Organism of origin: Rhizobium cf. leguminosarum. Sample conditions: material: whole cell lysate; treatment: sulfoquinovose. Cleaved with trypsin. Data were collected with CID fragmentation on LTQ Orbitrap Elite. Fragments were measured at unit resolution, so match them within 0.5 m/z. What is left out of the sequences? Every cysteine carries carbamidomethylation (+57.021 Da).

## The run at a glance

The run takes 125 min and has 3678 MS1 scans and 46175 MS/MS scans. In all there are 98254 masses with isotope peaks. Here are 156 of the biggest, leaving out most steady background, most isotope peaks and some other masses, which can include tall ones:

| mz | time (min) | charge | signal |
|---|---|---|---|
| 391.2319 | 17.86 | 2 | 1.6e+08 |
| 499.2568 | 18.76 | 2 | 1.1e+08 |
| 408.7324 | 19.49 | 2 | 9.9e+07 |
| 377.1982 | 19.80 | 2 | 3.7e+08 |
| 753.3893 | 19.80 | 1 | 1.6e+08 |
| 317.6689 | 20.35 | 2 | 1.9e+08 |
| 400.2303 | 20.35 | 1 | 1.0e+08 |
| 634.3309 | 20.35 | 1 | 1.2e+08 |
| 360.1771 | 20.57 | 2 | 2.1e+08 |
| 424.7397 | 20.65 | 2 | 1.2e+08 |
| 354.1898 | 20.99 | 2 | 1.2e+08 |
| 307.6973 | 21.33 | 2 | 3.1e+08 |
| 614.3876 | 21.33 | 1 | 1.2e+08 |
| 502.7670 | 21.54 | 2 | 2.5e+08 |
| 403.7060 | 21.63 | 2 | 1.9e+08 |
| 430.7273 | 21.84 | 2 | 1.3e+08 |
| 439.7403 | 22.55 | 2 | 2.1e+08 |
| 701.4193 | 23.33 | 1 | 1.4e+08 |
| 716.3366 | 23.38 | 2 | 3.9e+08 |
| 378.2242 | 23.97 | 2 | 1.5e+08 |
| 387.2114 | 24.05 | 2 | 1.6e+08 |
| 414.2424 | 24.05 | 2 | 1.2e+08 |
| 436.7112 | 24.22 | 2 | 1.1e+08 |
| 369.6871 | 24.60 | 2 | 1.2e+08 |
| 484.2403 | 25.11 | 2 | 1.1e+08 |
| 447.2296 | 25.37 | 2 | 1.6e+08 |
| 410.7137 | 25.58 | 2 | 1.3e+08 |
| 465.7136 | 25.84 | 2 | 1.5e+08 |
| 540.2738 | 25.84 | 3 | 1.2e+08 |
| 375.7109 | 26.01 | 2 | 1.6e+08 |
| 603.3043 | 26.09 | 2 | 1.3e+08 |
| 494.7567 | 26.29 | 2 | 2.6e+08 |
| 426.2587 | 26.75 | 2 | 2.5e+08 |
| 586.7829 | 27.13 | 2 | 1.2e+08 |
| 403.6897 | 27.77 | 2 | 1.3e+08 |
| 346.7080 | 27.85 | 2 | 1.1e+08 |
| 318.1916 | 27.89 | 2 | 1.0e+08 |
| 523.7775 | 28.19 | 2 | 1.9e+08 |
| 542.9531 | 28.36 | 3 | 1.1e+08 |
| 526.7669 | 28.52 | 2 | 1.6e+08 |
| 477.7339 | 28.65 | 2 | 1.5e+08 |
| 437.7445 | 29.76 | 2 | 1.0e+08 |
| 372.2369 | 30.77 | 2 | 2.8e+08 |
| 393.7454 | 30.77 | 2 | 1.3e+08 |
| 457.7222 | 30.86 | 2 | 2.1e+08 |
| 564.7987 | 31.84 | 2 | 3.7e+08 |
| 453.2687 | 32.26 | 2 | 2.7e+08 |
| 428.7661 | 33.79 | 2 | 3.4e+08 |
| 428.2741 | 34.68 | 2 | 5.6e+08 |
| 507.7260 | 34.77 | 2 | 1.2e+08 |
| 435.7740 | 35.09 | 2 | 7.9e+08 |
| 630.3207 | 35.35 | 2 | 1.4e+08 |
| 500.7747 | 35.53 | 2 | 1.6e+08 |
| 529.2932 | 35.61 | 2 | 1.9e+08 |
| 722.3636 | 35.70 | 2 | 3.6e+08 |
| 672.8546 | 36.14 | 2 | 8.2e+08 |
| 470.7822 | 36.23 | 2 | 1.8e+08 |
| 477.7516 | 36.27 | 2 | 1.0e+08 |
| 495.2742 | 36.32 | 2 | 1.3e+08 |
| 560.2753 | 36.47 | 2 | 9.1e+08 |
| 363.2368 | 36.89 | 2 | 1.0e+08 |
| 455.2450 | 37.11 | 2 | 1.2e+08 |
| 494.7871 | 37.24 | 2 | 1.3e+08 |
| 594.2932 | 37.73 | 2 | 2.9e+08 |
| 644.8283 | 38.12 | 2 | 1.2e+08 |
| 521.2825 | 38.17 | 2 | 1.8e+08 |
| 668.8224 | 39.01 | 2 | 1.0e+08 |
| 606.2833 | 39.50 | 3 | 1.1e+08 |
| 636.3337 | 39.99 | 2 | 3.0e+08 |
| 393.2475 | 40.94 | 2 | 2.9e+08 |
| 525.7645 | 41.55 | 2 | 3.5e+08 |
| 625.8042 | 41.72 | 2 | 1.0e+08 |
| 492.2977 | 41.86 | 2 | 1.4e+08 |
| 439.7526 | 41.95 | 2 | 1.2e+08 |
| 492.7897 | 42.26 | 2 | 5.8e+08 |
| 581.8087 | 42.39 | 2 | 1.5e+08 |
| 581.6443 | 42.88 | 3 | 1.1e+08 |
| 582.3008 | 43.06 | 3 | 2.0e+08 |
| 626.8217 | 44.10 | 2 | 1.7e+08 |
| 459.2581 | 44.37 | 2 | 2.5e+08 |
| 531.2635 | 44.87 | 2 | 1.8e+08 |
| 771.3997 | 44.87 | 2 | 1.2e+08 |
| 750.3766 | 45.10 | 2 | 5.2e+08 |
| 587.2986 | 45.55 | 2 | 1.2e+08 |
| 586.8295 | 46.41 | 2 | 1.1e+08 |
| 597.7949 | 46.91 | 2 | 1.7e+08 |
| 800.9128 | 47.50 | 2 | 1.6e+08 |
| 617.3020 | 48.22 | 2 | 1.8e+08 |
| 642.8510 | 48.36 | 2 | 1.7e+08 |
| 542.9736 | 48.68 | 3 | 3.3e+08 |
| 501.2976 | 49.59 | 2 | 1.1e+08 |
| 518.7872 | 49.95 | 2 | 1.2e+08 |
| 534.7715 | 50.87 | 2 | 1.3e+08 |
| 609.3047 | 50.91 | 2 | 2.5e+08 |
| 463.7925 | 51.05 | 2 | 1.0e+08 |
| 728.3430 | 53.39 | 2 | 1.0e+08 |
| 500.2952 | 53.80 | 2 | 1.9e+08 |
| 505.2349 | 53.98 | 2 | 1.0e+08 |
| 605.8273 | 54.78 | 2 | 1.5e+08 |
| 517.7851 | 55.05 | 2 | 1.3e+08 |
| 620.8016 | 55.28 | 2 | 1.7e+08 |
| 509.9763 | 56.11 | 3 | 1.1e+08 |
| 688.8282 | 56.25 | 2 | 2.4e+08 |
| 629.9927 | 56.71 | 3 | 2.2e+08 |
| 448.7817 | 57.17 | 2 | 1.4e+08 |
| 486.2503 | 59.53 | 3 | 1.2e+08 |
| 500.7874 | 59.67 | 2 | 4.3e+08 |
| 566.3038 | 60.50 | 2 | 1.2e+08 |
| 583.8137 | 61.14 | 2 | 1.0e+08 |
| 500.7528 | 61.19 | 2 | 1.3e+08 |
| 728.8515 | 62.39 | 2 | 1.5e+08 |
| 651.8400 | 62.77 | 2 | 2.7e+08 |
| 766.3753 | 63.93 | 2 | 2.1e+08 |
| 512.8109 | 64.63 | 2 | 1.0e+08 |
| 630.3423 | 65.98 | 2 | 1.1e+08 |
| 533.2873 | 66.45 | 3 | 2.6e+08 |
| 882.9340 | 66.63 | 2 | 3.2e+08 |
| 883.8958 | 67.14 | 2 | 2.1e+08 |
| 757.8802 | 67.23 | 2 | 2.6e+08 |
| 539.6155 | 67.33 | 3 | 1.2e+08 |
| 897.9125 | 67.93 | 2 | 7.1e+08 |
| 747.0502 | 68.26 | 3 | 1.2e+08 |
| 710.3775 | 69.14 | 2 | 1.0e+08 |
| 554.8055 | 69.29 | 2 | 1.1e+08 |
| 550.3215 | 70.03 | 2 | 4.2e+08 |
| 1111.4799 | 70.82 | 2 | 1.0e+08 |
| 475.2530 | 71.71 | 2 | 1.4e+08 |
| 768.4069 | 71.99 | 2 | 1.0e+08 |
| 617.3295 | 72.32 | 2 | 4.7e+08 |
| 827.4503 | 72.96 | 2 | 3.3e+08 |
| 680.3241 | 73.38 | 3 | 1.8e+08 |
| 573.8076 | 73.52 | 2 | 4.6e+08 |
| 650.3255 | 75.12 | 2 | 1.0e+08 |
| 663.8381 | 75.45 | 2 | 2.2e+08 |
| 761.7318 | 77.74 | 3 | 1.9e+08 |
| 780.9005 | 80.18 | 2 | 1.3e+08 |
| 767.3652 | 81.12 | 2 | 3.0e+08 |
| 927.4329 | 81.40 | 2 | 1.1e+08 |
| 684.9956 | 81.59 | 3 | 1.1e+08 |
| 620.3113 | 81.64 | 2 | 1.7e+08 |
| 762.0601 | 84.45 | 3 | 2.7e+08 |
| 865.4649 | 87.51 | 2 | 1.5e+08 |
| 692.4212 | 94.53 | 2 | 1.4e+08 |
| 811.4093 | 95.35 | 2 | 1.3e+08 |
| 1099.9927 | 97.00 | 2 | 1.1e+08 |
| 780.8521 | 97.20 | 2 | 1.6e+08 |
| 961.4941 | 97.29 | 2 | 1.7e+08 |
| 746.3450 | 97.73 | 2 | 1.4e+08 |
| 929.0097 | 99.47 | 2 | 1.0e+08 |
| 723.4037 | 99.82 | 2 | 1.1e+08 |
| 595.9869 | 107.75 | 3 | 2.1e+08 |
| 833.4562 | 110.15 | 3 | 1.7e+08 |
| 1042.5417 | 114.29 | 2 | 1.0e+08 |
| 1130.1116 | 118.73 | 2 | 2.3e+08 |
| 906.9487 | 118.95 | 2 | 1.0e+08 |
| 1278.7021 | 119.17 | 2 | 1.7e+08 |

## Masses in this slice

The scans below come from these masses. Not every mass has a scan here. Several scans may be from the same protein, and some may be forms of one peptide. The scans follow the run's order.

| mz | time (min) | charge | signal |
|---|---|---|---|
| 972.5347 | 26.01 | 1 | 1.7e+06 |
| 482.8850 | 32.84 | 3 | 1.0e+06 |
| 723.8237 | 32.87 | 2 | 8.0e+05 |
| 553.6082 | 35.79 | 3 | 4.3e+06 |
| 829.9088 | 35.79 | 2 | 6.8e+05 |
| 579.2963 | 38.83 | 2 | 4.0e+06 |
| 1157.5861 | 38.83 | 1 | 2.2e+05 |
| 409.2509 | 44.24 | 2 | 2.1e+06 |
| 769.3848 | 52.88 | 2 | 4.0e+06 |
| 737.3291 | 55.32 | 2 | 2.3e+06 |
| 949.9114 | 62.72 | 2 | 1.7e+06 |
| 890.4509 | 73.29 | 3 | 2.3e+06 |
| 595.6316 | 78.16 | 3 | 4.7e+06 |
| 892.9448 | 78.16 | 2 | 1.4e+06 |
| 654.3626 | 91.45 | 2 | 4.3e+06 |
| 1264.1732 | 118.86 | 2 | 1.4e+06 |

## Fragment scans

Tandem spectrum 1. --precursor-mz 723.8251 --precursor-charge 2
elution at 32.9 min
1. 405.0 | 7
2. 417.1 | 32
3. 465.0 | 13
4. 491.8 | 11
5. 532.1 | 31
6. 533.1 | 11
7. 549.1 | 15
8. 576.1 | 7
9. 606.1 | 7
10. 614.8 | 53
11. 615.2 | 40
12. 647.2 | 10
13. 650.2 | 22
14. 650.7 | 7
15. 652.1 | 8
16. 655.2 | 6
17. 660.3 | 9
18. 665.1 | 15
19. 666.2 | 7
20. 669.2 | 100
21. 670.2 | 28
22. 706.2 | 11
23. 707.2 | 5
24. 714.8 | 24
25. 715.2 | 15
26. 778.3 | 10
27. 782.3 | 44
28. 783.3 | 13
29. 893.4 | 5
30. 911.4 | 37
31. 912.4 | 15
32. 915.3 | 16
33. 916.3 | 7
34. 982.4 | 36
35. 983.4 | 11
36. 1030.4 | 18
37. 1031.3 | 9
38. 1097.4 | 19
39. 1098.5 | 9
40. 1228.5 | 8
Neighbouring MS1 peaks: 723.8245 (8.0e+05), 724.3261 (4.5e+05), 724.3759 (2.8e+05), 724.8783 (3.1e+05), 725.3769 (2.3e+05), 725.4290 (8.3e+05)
Interpretation: FAMDAEIHDGNAR
Confidence: very strong
Also possible: nothing close
Source protein: Formyltetrahydrofolate deformylase (purU, A0A7K3VBZ9, Rhizobium leguminosarum)
Annotated peaks: y6 = 669.2, y11 2+ = 614.8, y7 = 782.3, y8 = 911.4, y9 = 982.4, y4 = 417.1, y5 = 532.1, y6 iso1 = 670.2, p-H2O 2+ = 714.8, y12 2+ = 650.2, y10 = 1097.4, b9 = 1030.4, b8 = 915.3, y8 iso1 = 912.4, y10 2+ = 549.1, b6 = 665.1, y7 iso1 = 783.3, b4 = 465.0, y9 2+ = 491.8, y5 iso1 = 533.1, y9 iso1 = 983.4, b7 = 778.3, b6-H2O = 647.2, y10 iso1 = 1098.5, b9 iso1 = 1031.3, y6-NH3 = 652.1, y11 = 1228.5, b8 iso1 = 916.3, b6 iso1 = 666.2, y8-H2O = 893.4

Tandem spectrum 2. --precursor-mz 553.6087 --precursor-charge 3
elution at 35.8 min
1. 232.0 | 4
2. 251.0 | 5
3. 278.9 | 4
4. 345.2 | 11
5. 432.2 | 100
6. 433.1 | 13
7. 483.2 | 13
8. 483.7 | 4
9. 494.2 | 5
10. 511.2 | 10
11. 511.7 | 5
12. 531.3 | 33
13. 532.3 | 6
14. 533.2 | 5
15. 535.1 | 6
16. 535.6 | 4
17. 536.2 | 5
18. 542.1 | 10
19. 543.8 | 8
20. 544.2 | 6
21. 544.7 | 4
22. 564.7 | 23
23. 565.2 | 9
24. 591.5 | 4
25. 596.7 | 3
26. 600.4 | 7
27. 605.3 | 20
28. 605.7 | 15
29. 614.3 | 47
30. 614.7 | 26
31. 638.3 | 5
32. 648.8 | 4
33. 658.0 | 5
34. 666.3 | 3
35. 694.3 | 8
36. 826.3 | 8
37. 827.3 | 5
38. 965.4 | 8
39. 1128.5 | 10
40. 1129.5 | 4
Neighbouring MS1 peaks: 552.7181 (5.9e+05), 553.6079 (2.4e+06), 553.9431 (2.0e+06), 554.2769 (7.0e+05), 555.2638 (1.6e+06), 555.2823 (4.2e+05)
Interpretation: ITHAQSPDDYVSIGR
Confidence: strong
Also possible: nothing close
Source protein: Formyltetrahydrofolate deformylase (purU, A0A7K3VBZ9, Rhizobium leguminosarum)
Annotated peaks: y4 = 432.2, b11 2+ = 614.3, y5 = 531.3, b10 2+ = 564.7, b11-H2O 2+ = 605.3, b9 2+ = 483.2, y4 iso1 = 433.1, y3 = 345.2, b10 = 1128.5, y9 2+ = 511.2, b9 = 965.4, y6 = 694.3, y5 iso1 = 532.3, b6 = 638.3, b12 2+ = 658.0, b12-H2O 2+ = 648.8, y2 = 232.0, b10 iso1 = 1129.5

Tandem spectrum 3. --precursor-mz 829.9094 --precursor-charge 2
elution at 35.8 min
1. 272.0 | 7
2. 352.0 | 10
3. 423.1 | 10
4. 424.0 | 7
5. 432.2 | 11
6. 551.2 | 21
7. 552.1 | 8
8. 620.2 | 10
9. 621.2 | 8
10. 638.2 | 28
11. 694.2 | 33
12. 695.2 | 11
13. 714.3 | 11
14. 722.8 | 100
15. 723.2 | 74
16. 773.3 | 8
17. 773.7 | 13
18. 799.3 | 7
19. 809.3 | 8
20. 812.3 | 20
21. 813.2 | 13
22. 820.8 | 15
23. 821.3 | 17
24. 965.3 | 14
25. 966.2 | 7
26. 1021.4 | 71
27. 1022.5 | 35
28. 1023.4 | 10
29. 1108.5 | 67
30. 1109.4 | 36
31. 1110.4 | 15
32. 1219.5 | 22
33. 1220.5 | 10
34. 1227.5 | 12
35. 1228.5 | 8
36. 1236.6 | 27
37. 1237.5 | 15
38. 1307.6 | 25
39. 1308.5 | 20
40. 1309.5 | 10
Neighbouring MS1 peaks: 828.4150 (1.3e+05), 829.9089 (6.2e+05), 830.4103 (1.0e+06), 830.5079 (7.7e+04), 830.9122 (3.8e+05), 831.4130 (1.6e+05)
Same neutral mass as scan 2, at another charge and at about the same time. The peaks in common include that scan's b6, b9, y4 and y6.
Interpretation: ITHAQSPDDYVSIGR
Confidence: very strong
Also possible: nothing close
Source protein: Formyltetrahydrofolate deformylase (purU, A0A7K3VBZ9, Rhizobium leguminosarum)
Annotated peaks: y13 2+ = 722.8, y9 = 1021.4, y10 = 1108.5, y10 iso1 = 1109.4, y9 iso1 = 1022.5, y6 = 694.2, b6 = 638.2, y11 = 1236.6, y12 = 1307.6, y11-NH3 = 1219.5, b5 = 551.2, y12 iso1 = 1308.5, p-H2O 2+ = 820.8, y11 iso1 = 1237.5, b9 = 965.3, b11 = 1227.5, y4 = 432.2, y6 iso1 = 695.2, y11-NH3 iso1 = 1220.5, b4 = 423.1, b6-H2O = 620.2, b3 = 352.0, b5 iso1 = 552.1, y7 = 809.3, y14 2+ = 773.3, b11 iso1 = 1228.5, b9 iso1 = 966.2

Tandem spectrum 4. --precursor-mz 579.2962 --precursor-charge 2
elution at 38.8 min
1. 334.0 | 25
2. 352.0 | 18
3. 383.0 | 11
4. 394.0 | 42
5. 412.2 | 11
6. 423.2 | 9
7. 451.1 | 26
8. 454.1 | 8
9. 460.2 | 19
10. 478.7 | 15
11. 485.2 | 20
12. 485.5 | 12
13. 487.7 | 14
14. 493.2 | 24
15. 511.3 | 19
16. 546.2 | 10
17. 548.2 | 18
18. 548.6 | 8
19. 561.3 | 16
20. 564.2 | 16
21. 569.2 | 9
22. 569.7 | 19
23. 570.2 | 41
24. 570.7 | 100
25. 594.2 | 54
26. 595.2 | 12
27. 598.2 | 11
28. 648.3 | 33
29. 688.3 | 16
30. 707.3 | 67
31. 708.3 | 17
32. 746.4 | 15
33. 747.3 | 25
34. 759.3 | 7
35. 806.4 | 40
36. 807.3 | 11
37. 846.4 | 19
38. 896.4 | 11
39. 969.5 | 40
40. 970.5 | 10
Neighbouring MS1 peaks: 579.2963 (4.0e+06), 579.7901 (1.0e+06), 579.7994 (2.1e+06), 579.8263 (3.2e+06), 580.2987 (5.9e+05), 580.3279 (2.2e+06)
Interpretation: TSYVLTVSCK
Confidence: very strong
Also possible: nothing close
Source protein: Formyltetrahydrofolate deformylase (purU, A0A7K3VBZ9, Rhizobium leguminosarum)
Annotated peaks: p-H2O 2+ = 570.7, y6 = 707.3, y5 = 594.2, y3 = 394.0, y8 = 969.5, y7 = 806.4, b4 = 451.1, b3-H2O = 334.0, y4 = 493.2, y8 2+ = 485.2, b3 = 352.0, y6 iso1 = 708.3, b5 = 564.2, b7-H2O = 746.4, y5 iso1 = 595.2, y7 iso1 = 807.3, y8 iso1 = 970.5, b5-H2O = 546.2, a4 = 423.2

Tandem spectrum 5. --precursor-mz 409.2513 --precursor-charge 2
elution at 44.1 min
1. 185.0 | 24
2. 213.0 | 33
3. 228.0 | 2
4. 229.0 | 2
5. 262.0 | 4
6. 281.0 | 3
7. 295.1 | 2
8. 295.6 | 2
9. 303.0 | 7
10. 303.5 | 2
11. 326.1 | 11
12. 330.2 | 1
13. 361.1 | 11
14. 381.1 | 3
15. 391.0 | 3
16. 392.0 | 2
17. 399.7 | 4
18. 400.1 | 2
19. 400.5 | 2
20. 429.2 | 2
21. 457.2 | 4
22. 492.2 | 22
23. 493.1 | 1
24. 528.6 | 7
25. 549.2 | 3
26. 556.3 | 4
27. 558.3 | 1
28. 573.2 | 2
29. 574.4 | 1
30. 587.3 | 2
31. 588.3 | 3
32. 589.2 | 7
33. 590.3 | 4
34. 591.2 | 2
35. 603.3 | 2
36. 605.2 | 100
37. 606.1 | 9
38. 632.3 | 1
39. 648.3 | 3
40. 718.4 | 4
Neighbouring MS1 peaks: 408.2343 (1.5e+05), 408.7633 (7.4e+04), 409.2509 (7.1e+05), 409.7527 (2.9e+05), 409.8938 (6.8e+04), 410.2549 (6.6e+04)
Interpretation: VLLMVSR
Confidence: moderate
Also possible: VILMVSR (very weak)
I/L variants: identical fragment masses.
Source protein: Formyltetrahydrofolate deformylase (purU, A0A7K3VBZ9, Rhizobium leguminosarum)
Annotated peaks (best match): y5 = 605.2, b2 = 213.0, a2 = 185.0, y4 = 492.2, y3 = 361.1, b3 = 326.1, y5 iso1 = 606.1, y5 2+ = 303.0, y6 = 718.4, b4 = 457.2, b5 = 556.3, y2 = 262.0, y5-NH3 = 588.3, y4 iso1 = 493.1

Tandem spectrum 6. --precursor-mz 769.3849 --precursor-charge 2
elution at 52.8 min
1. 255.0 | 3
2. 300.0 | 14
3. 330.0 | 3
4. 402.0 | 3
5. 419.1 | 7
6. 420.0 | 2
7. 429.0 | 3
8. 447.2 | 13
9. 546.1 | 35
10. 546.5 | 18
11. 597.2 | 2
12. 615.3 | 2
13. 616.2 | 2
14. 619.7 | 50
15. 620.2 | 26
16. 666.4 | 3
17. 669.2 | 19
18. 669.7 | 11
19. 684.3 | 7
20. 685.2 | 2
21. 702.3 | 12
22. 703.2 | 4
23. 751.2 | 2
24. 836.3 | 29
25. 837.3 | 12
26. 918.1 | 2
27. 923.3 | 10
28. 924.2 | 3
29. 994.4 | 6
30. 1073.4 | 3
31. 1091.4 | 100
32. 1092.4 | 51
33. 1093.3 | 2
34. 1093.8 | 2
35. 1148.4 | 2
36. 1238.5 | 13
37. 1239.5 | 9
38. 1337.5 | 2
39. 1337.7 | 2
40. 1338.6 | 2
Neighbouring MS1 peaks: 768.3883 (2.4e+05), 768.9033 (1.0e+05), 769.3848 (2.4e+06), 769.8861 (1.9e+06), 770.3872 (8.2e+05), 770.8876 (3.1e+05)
Interpretation: TVVFPASPGGYASER
Confidence: strong
Also possible: nothing close
Source protein: Formyltetrahydrofolate deformylase (purU, A0A7K3VBZ9, Rhizobium leguminosarum)
Annotated peaks: y11 = 1091.4, y11 iso1 = 1092.4, y12 2+ = 619.7, y11 2+ = 546.1, y8 = 836.3, y13 2+ = 669.2, b3 = 300.0, y12 = 1238.5, b4 = 447.2, y8 iso1 = 837.3, b7 = 702.3, y9 = 923.3, y12 iso1 = 1239.5, a4 = 419.1, b7-H2O = 684.3, y10 = 994.4, b7 iso1 = 703.2, y11-H2O = 1073.4, y9 iso1 = 924.2, b4-H2O = 429.0, y13 = 1337.5, b7-H2O iso1 = 685.2, b6 = 615.3, b6-H2O = 597.2

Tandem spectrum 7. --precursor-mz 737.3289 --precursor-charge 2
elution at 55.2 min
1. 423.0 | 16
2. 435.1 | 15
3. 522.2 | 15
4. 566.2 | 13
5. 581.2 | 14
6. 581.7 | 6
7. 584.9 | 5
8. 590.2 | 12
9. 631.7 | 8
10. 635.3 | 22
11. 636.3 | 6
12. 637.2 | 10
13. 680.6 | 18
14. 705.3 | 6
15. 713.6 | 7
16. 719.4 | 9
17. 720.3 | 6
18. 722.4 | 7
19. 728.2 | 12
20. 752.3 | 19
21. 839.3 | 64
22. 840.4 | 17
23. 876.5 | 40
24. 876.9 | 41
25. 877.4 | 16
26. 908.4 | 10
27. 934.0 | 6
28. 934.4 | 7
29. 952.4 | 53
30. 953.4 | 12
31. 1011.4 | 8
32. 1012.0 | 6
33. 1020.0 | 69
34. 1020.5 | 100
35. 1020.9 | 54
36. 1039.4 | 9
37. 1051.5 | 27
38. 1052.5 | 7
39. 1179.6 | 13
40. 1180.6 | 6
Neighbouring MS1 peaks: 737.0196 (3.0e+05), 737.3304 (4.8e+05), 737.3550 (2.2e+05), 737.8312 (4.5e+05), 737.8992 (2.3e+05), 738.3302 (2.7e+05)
Interpretation: YMQVLSDAMCQK
Confidence: very strong
Also possible: nothing close
Source protein: Formyltetrahydrofolate deformylase (purU, A0A7K3VBZ9, Rhizobium leguminosarum)
Annotated peaks: y7 = 839.3, y8 = 952.4, y9 = 1051.5, b5 = 635.3, y6 = 752.3, y7 iso1 = 840.4, b3 = 423.0, y3 = 435.1, b4 = 522.2, y10-H2O 2+ = 581.2, y4 = 566.2, y10 = 1179.6, p-H2O 2+ = 728.2, y10 2+ = 590.2, y8 iso1 = 953.4, b8 = 908.4, y5 = 637.2, b9 = 1039.4, a9 = 1011.4, y8-H2O = 934.4, y9 iso1 = 1052.5, b6 = 722.4, b6-NH3 = 705.3, b5 iso1 = 636.3, y10 iso1 = 1180.6

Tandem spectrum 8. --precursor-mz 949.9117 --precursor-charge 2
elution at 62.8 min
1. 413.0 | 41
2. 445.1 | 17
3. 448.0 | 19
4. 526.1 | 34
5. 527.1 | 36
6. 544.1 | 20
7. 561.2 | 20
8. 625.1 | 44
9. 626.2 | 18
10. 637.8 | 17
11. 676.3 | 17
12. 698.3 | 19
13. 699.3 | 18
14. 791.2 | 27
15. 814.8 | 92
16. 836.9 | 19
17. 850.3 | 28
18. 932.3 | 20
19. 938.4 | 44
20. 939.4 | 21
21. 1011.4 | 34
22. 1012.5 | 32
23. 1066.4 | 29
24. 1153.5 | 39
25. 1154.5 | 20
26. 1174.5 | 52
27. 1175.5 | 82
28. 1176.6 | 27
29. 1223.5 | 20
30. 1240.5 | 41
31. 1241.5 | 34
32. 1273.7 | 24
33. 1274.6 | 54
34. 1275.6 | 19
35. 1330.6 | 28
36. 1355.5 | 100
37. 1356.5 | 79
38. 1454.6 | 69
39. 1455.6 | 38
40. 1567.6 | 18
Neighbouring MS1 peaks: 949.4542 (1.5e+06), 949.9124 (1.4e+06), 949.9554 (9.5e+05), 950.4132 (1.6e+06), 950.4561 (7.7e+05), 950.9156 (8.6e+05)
Interpretation: GCNIVDSSQFDDLDTGR
Confidence: very strong
Also possible: nothing close
Source protein: Formyltetrahydrofolate deformylase (purU, A0A7K3VBZ9, Rhizobium leguminosarum)
Annotated peaks: y12 = 1355.5, y12 iso1 = 1356.5, y13 = 1454.6, y8 = 938.4, y11 = 1240.5, y10 = 1153.5, y13 iso1 = 1455.6, b5-NH3 = 527.1, b5-H2O = 526.1, y11 iso1 = 1241.5, y9 = 1066.4, y7 = 791.2, y8 iso1 = 939.4, y5 = 561.2, b11 = 1223.5, b5 = 544.1, y10 iso1 = 1154.5, y4 = 448.0, y14 = 1567.6, y6 = 676.3, b4 = 445.1

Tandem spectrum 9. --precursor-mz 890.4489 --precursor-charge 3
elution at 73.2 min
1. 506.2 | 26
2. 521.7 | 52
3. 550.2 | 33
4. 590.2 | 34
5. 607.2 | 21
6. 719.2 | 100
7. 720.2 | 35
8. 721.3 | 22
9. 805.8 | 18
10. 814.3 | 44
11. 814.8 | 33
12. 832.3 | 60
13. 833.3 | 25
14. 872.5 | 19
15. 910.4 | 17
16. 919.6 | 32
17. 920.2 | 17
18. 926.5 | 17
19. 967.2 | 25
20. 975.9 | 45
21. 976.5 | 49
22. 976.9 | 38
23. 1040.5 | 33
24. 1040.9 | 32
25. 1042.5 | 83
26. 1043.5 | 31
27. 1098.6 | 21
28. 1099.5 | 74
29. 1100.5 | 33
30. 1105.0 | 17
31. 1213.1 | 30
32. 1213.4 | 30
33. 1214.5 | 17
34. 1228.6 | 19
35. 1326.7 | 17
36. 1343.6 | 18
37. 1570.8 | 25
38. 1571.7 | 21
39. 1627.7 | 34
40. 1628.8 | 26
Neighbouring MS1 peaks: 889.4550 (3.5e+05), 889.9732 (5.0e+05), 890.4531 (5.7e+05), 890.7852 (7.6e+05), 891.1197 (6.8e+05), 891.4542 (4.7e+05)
Interpretation: LIGATAHYVTADLDEGPIIEQDTAR
Confidence: very strong
Also possible: nothing close
Source protein: Formyltetrahydrofolate deformylase (purU, A0A7K3VBZ9, Rhizobium leguminosarum)
Annotated peaks: y6 = 719.2, y9 = 1042.5, y10 = 1099.5, y7 = 832.3, y9 2+ = 521.7, b19 2+ = 976.5, b16 2+ = 814.3, y6 iso1 = 720.2, b16 = 1627.7, y5 = 590.2, y10 2+ or b11 2+ = 550.2, y10 iso1 = 1100.5, b20 2+ = 1040.5, b18 2+ = 919.6, y9 iso1 = 1043.5, b23 2+ or y23-H2O 2+ = 1213.1, b16 iso1 = 1628.8, y7 iso1 = 833.3, b15 = 1570.8, b11 = 1098.6, b12 2+ = 607.2, y11 = 1228.6, y16 2+ = 872.5, y12 = 1343.6, b16-H2O 2+ or b16-NH3 2+ = 805.8, b21 2+ = 1105.0, b13 = 1326.7, b9 = 926.5, b18-H2O 2+ = 910.4

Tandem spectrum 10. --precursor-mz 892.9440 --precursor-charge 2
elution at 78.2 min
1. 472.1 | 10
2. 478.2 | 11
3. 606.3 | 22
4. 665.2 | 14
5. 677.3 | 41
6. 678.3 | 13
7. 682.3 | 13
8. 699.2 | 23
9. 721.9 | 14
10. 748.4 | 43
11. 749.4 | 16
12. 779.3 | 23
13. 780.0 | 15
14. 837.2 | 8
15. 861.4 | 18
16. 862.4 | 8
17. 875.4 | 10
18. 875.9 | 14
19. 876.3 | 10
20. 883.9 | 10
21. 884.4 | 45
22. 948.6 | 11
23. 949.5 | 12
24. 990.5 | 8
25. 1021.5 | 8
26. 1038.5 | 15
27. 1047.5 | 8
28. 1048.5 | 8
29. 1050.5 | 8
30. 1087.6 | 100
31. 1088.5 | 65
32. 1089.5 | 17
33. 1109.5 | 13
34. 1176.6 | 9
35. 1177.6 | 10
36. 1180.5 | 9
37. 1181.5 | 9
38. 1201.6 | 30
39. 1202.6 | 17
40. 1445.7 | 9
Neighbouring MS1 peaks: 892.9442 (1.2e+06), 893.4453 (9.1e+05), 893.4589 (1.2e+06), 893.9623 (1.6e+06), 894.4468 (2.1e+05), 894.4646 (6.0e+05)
Interpretation: EVDAGHEVAVVVSAMSGK
Confidence: strong
Also possible: nothing close
Source protein: Aspartokinase (A4A59_00750, A0A154IMU0, Rhizobium leguminosarum)
Annotated peaks: b15 2+ = 748.4, y16 2+ = 779.3, y10 = 948.6, b5 = 472.1, a12 = 1177.6, p-H2O 2+ = 883.9, y12 = 1176.6, y11 = 1047.5, b8 = 837.2, b10-NH3 = 990.5

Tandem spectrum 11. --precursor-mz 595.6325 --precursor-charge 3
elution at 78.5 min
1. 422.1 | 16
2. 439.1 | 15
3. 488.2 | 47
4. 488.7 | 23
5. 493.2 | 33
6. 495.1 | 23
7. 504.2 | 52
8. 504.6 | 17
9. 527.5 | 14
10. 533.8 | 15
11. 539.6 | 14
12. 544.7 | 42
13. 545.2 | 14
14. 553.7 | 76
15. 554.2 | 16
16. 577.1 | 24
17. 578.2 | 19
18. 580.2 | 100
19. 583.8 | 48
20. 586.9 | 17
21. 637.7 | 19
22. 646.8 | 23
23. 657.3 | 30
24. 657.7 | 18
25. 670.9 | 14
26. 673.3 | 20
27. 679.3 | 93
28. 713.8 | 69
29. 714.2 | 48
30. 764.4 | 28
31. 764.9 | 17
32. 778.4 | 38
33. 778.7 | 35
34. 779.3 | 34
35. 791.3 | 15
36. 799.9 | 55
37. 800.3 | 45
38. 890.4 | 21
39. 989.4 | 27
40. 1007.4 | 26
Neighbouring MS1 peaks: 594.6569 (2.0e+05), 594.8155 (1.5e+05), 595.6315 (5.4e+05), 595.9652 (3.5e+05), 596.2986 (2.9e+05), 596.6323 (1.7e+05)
Interpretation: EVDAGHEVAVVVSAMSGK
Confidence: very strong
Also possible: nothing close
Source protein: Aspartokinase (A4A59_00750, A0A154IMU0, Rhizobium leguminosarum)
Annotated peaks: y6 = 580.2, y7 = 679.3, b11 2+ = 553.7, b10 2+ = 504.2, y8 = 778.4, y16 2+ = 778.7, y5 = 493.2, y13 2+ = 657.3, b10-H2O = 989.4, b10 = 1007.4, b13 2+ = 646.8, b9-H2O = 890.4, b14-H2O 2+ = 673.3, b13-H2O 2+ = 637.7, y4 = 422.1, b16 2+ = 791.3, y9 2+ = 439.1

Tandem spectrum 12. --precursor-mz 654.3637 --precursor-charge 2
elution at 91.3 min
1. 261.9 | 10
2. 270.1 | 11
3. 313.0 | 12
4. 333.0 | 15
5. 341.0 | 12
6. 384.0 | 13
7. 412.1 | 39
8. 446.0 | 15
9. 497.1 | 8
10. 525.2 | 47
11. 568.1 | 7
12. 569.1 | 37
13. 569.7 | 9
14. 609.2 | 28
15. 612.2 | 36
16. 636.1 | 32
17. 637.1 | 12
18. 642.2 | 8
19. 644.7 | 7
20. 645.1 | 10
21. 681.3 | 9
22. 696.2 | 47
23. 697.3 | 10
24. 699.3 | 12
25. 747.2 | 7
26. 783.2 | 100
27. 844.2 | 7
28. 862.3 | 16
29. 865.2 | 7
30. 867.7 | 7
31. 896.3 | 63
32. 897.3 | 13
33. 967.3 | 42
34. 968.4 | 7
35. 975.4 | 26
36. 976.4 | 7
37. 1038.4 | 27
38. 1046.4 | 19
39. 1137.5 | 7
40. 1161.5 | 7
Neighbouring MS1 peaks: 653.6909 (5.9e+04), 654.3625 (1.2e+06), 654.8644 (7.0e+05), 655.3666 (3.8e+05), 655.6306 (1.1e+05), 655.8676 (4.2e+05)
Interpretation: GIVAAISSYLADK
Confidence: very strong
Also possible: nothing close
Source protein: Formyltetrahydrofolate deformylase (purU, A0A7K3VBZ9, Rhizobium leguminosarum)
Annotated peaks: y7 = 783.2, y8 = 896.3, y6 = 696.2, b6 = 525.2, y9 = 967.3, b5 = 412.1, y11 2+ = 569.1, b7 = 612.2, y5 = 609.2, y10 = 1038.4, b10 = 975.4, b11 = 1046.4, b9 = 862.3, y4 = 446.0, y3 = 333.0, y8 iso1 = 897.3, b4 = 341.0, b8 = 699.3, b3 = 270.1, y6 iso1 = 697.3, p-H2O 2+ = 645.1, y2 = 261.9, b8-H2O = 681.3, b9-H2O = 844.2, b12 = 1161.5, b10 iso1 = 976.4, y11 = 1137.5, y9 iso1 = 968.4

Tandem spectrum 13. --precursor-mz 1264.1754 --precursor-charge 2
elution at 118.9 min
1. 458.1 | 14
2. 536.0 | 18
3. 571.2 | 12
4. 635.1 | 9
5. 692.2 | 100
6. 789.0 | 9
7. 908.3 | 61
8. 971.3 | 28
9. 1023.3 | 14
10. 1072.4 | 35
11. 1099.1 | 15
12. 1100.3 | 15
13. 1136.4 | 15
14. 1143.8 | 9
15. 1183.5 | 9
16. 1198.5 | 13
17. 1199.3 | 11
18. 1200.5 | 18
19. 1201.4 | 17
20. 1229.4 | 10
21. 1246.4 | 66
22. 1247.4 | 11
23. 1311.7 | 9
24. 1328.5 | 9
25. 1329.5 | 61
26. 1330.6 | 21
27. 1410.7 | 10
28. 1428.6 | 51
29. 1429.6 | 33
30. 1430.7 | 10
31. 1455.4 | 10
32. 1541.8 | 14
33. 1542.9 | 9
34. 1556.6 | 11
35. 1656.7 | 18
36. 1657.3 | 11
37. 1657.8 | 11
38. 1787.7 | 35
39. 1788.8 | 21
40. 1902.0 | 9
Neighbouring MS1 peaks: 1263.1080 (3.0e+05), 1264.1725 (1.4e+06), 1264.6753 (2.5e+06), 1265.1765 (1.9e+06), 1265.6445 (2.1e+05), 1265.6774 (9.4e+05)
Interpretation: LQAEGQIMDIVEQTGTELIVLAR
Confidence: very strong
Also possible: nothing close
Source protein: Formyltetrahydrofolate deformylase (purU, A0A7K3VBZ9, Rhizobium leguminosarum)
Annotated peaks: y12 = 1329.5, y13 = 1428.6, y10 = 1072.4, y16 = 1787.7, y13 iso1 = 1429.6, y9 = 971.3, y16 iso1 = 1788.8, y12 iso1 = 1330.6, y11 = 1200.5, y15 = 1656.7, y11 iso1 = 1201.4, y20-H2O 2+ or b10 = 1099.1, y14 = 1541.8, y4 = 458.1, b11 or y22-H2O 2+ = 1198.5, y5 = 571.2, b14 = 1556.6, b13 = 1455.4, y13-H2O = 1410.7, y11-NH3 = 1183.5, y14 iso1 = 1542.9

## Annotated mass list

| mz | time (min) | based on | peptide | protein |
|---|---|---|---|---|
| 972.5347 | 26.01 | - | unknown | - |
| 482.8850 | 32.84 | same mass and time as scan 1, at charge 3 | FAMDAEIHDGNAR | purU |
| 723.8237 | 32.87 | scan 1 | FAMDAEIHDGNAR | purU |
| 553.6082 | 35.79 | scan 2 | ITHAQSPDDYVSIGR | purU |
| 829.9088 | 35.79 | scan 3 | ITHAQSPDDYVSIGR | purU |
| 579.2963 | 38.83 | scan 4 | TSYVLTVSCK | purU |
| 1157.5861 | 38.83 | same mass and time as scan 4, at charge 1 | TSYVLTVSCK | purU |
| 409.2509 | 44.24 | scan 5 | VLLMVSR (I or L uncertain) | purU |
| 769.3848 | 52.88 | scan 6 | TVVFPASPGGYASER | purU |
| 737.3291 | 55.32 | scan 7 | YMQVLSDAMCQK | purU |
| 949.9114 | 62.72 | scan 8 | GCNIVDSSQFDDLDTGR | purU |
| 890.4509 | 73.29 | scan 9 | LIGATAHYVTADLDEGPIIEQDTAR | purU |
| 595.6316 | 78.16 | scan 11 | EVDAGHEVAVVVSAMSGK | Aspartokinase (A0A154IMU0) |
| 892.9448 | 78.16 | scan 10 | EVDAGHEVAVVVSAMSGK | Aspartokinase (A0A154IMU0) |
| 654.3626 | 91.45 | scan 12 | GIVAAISSYLADK | purU |
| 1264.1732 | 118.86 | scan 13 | LQAEGQIMDIVEQTGTELIVLAR | purU |

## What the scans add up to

- Scans 1, 2, 3, 4, 5, 6, 7, 8, 9, 12 and 13: 10 peptides of Formyltetrahydrofolate deformylase (purU, A0A7K3VBZ9, Rhizobium leguminosarum). These scans cover residues 2-11, 15-44, 73-85, 88-94, 147-181, 213-252 and 278-292 of its 294 residues.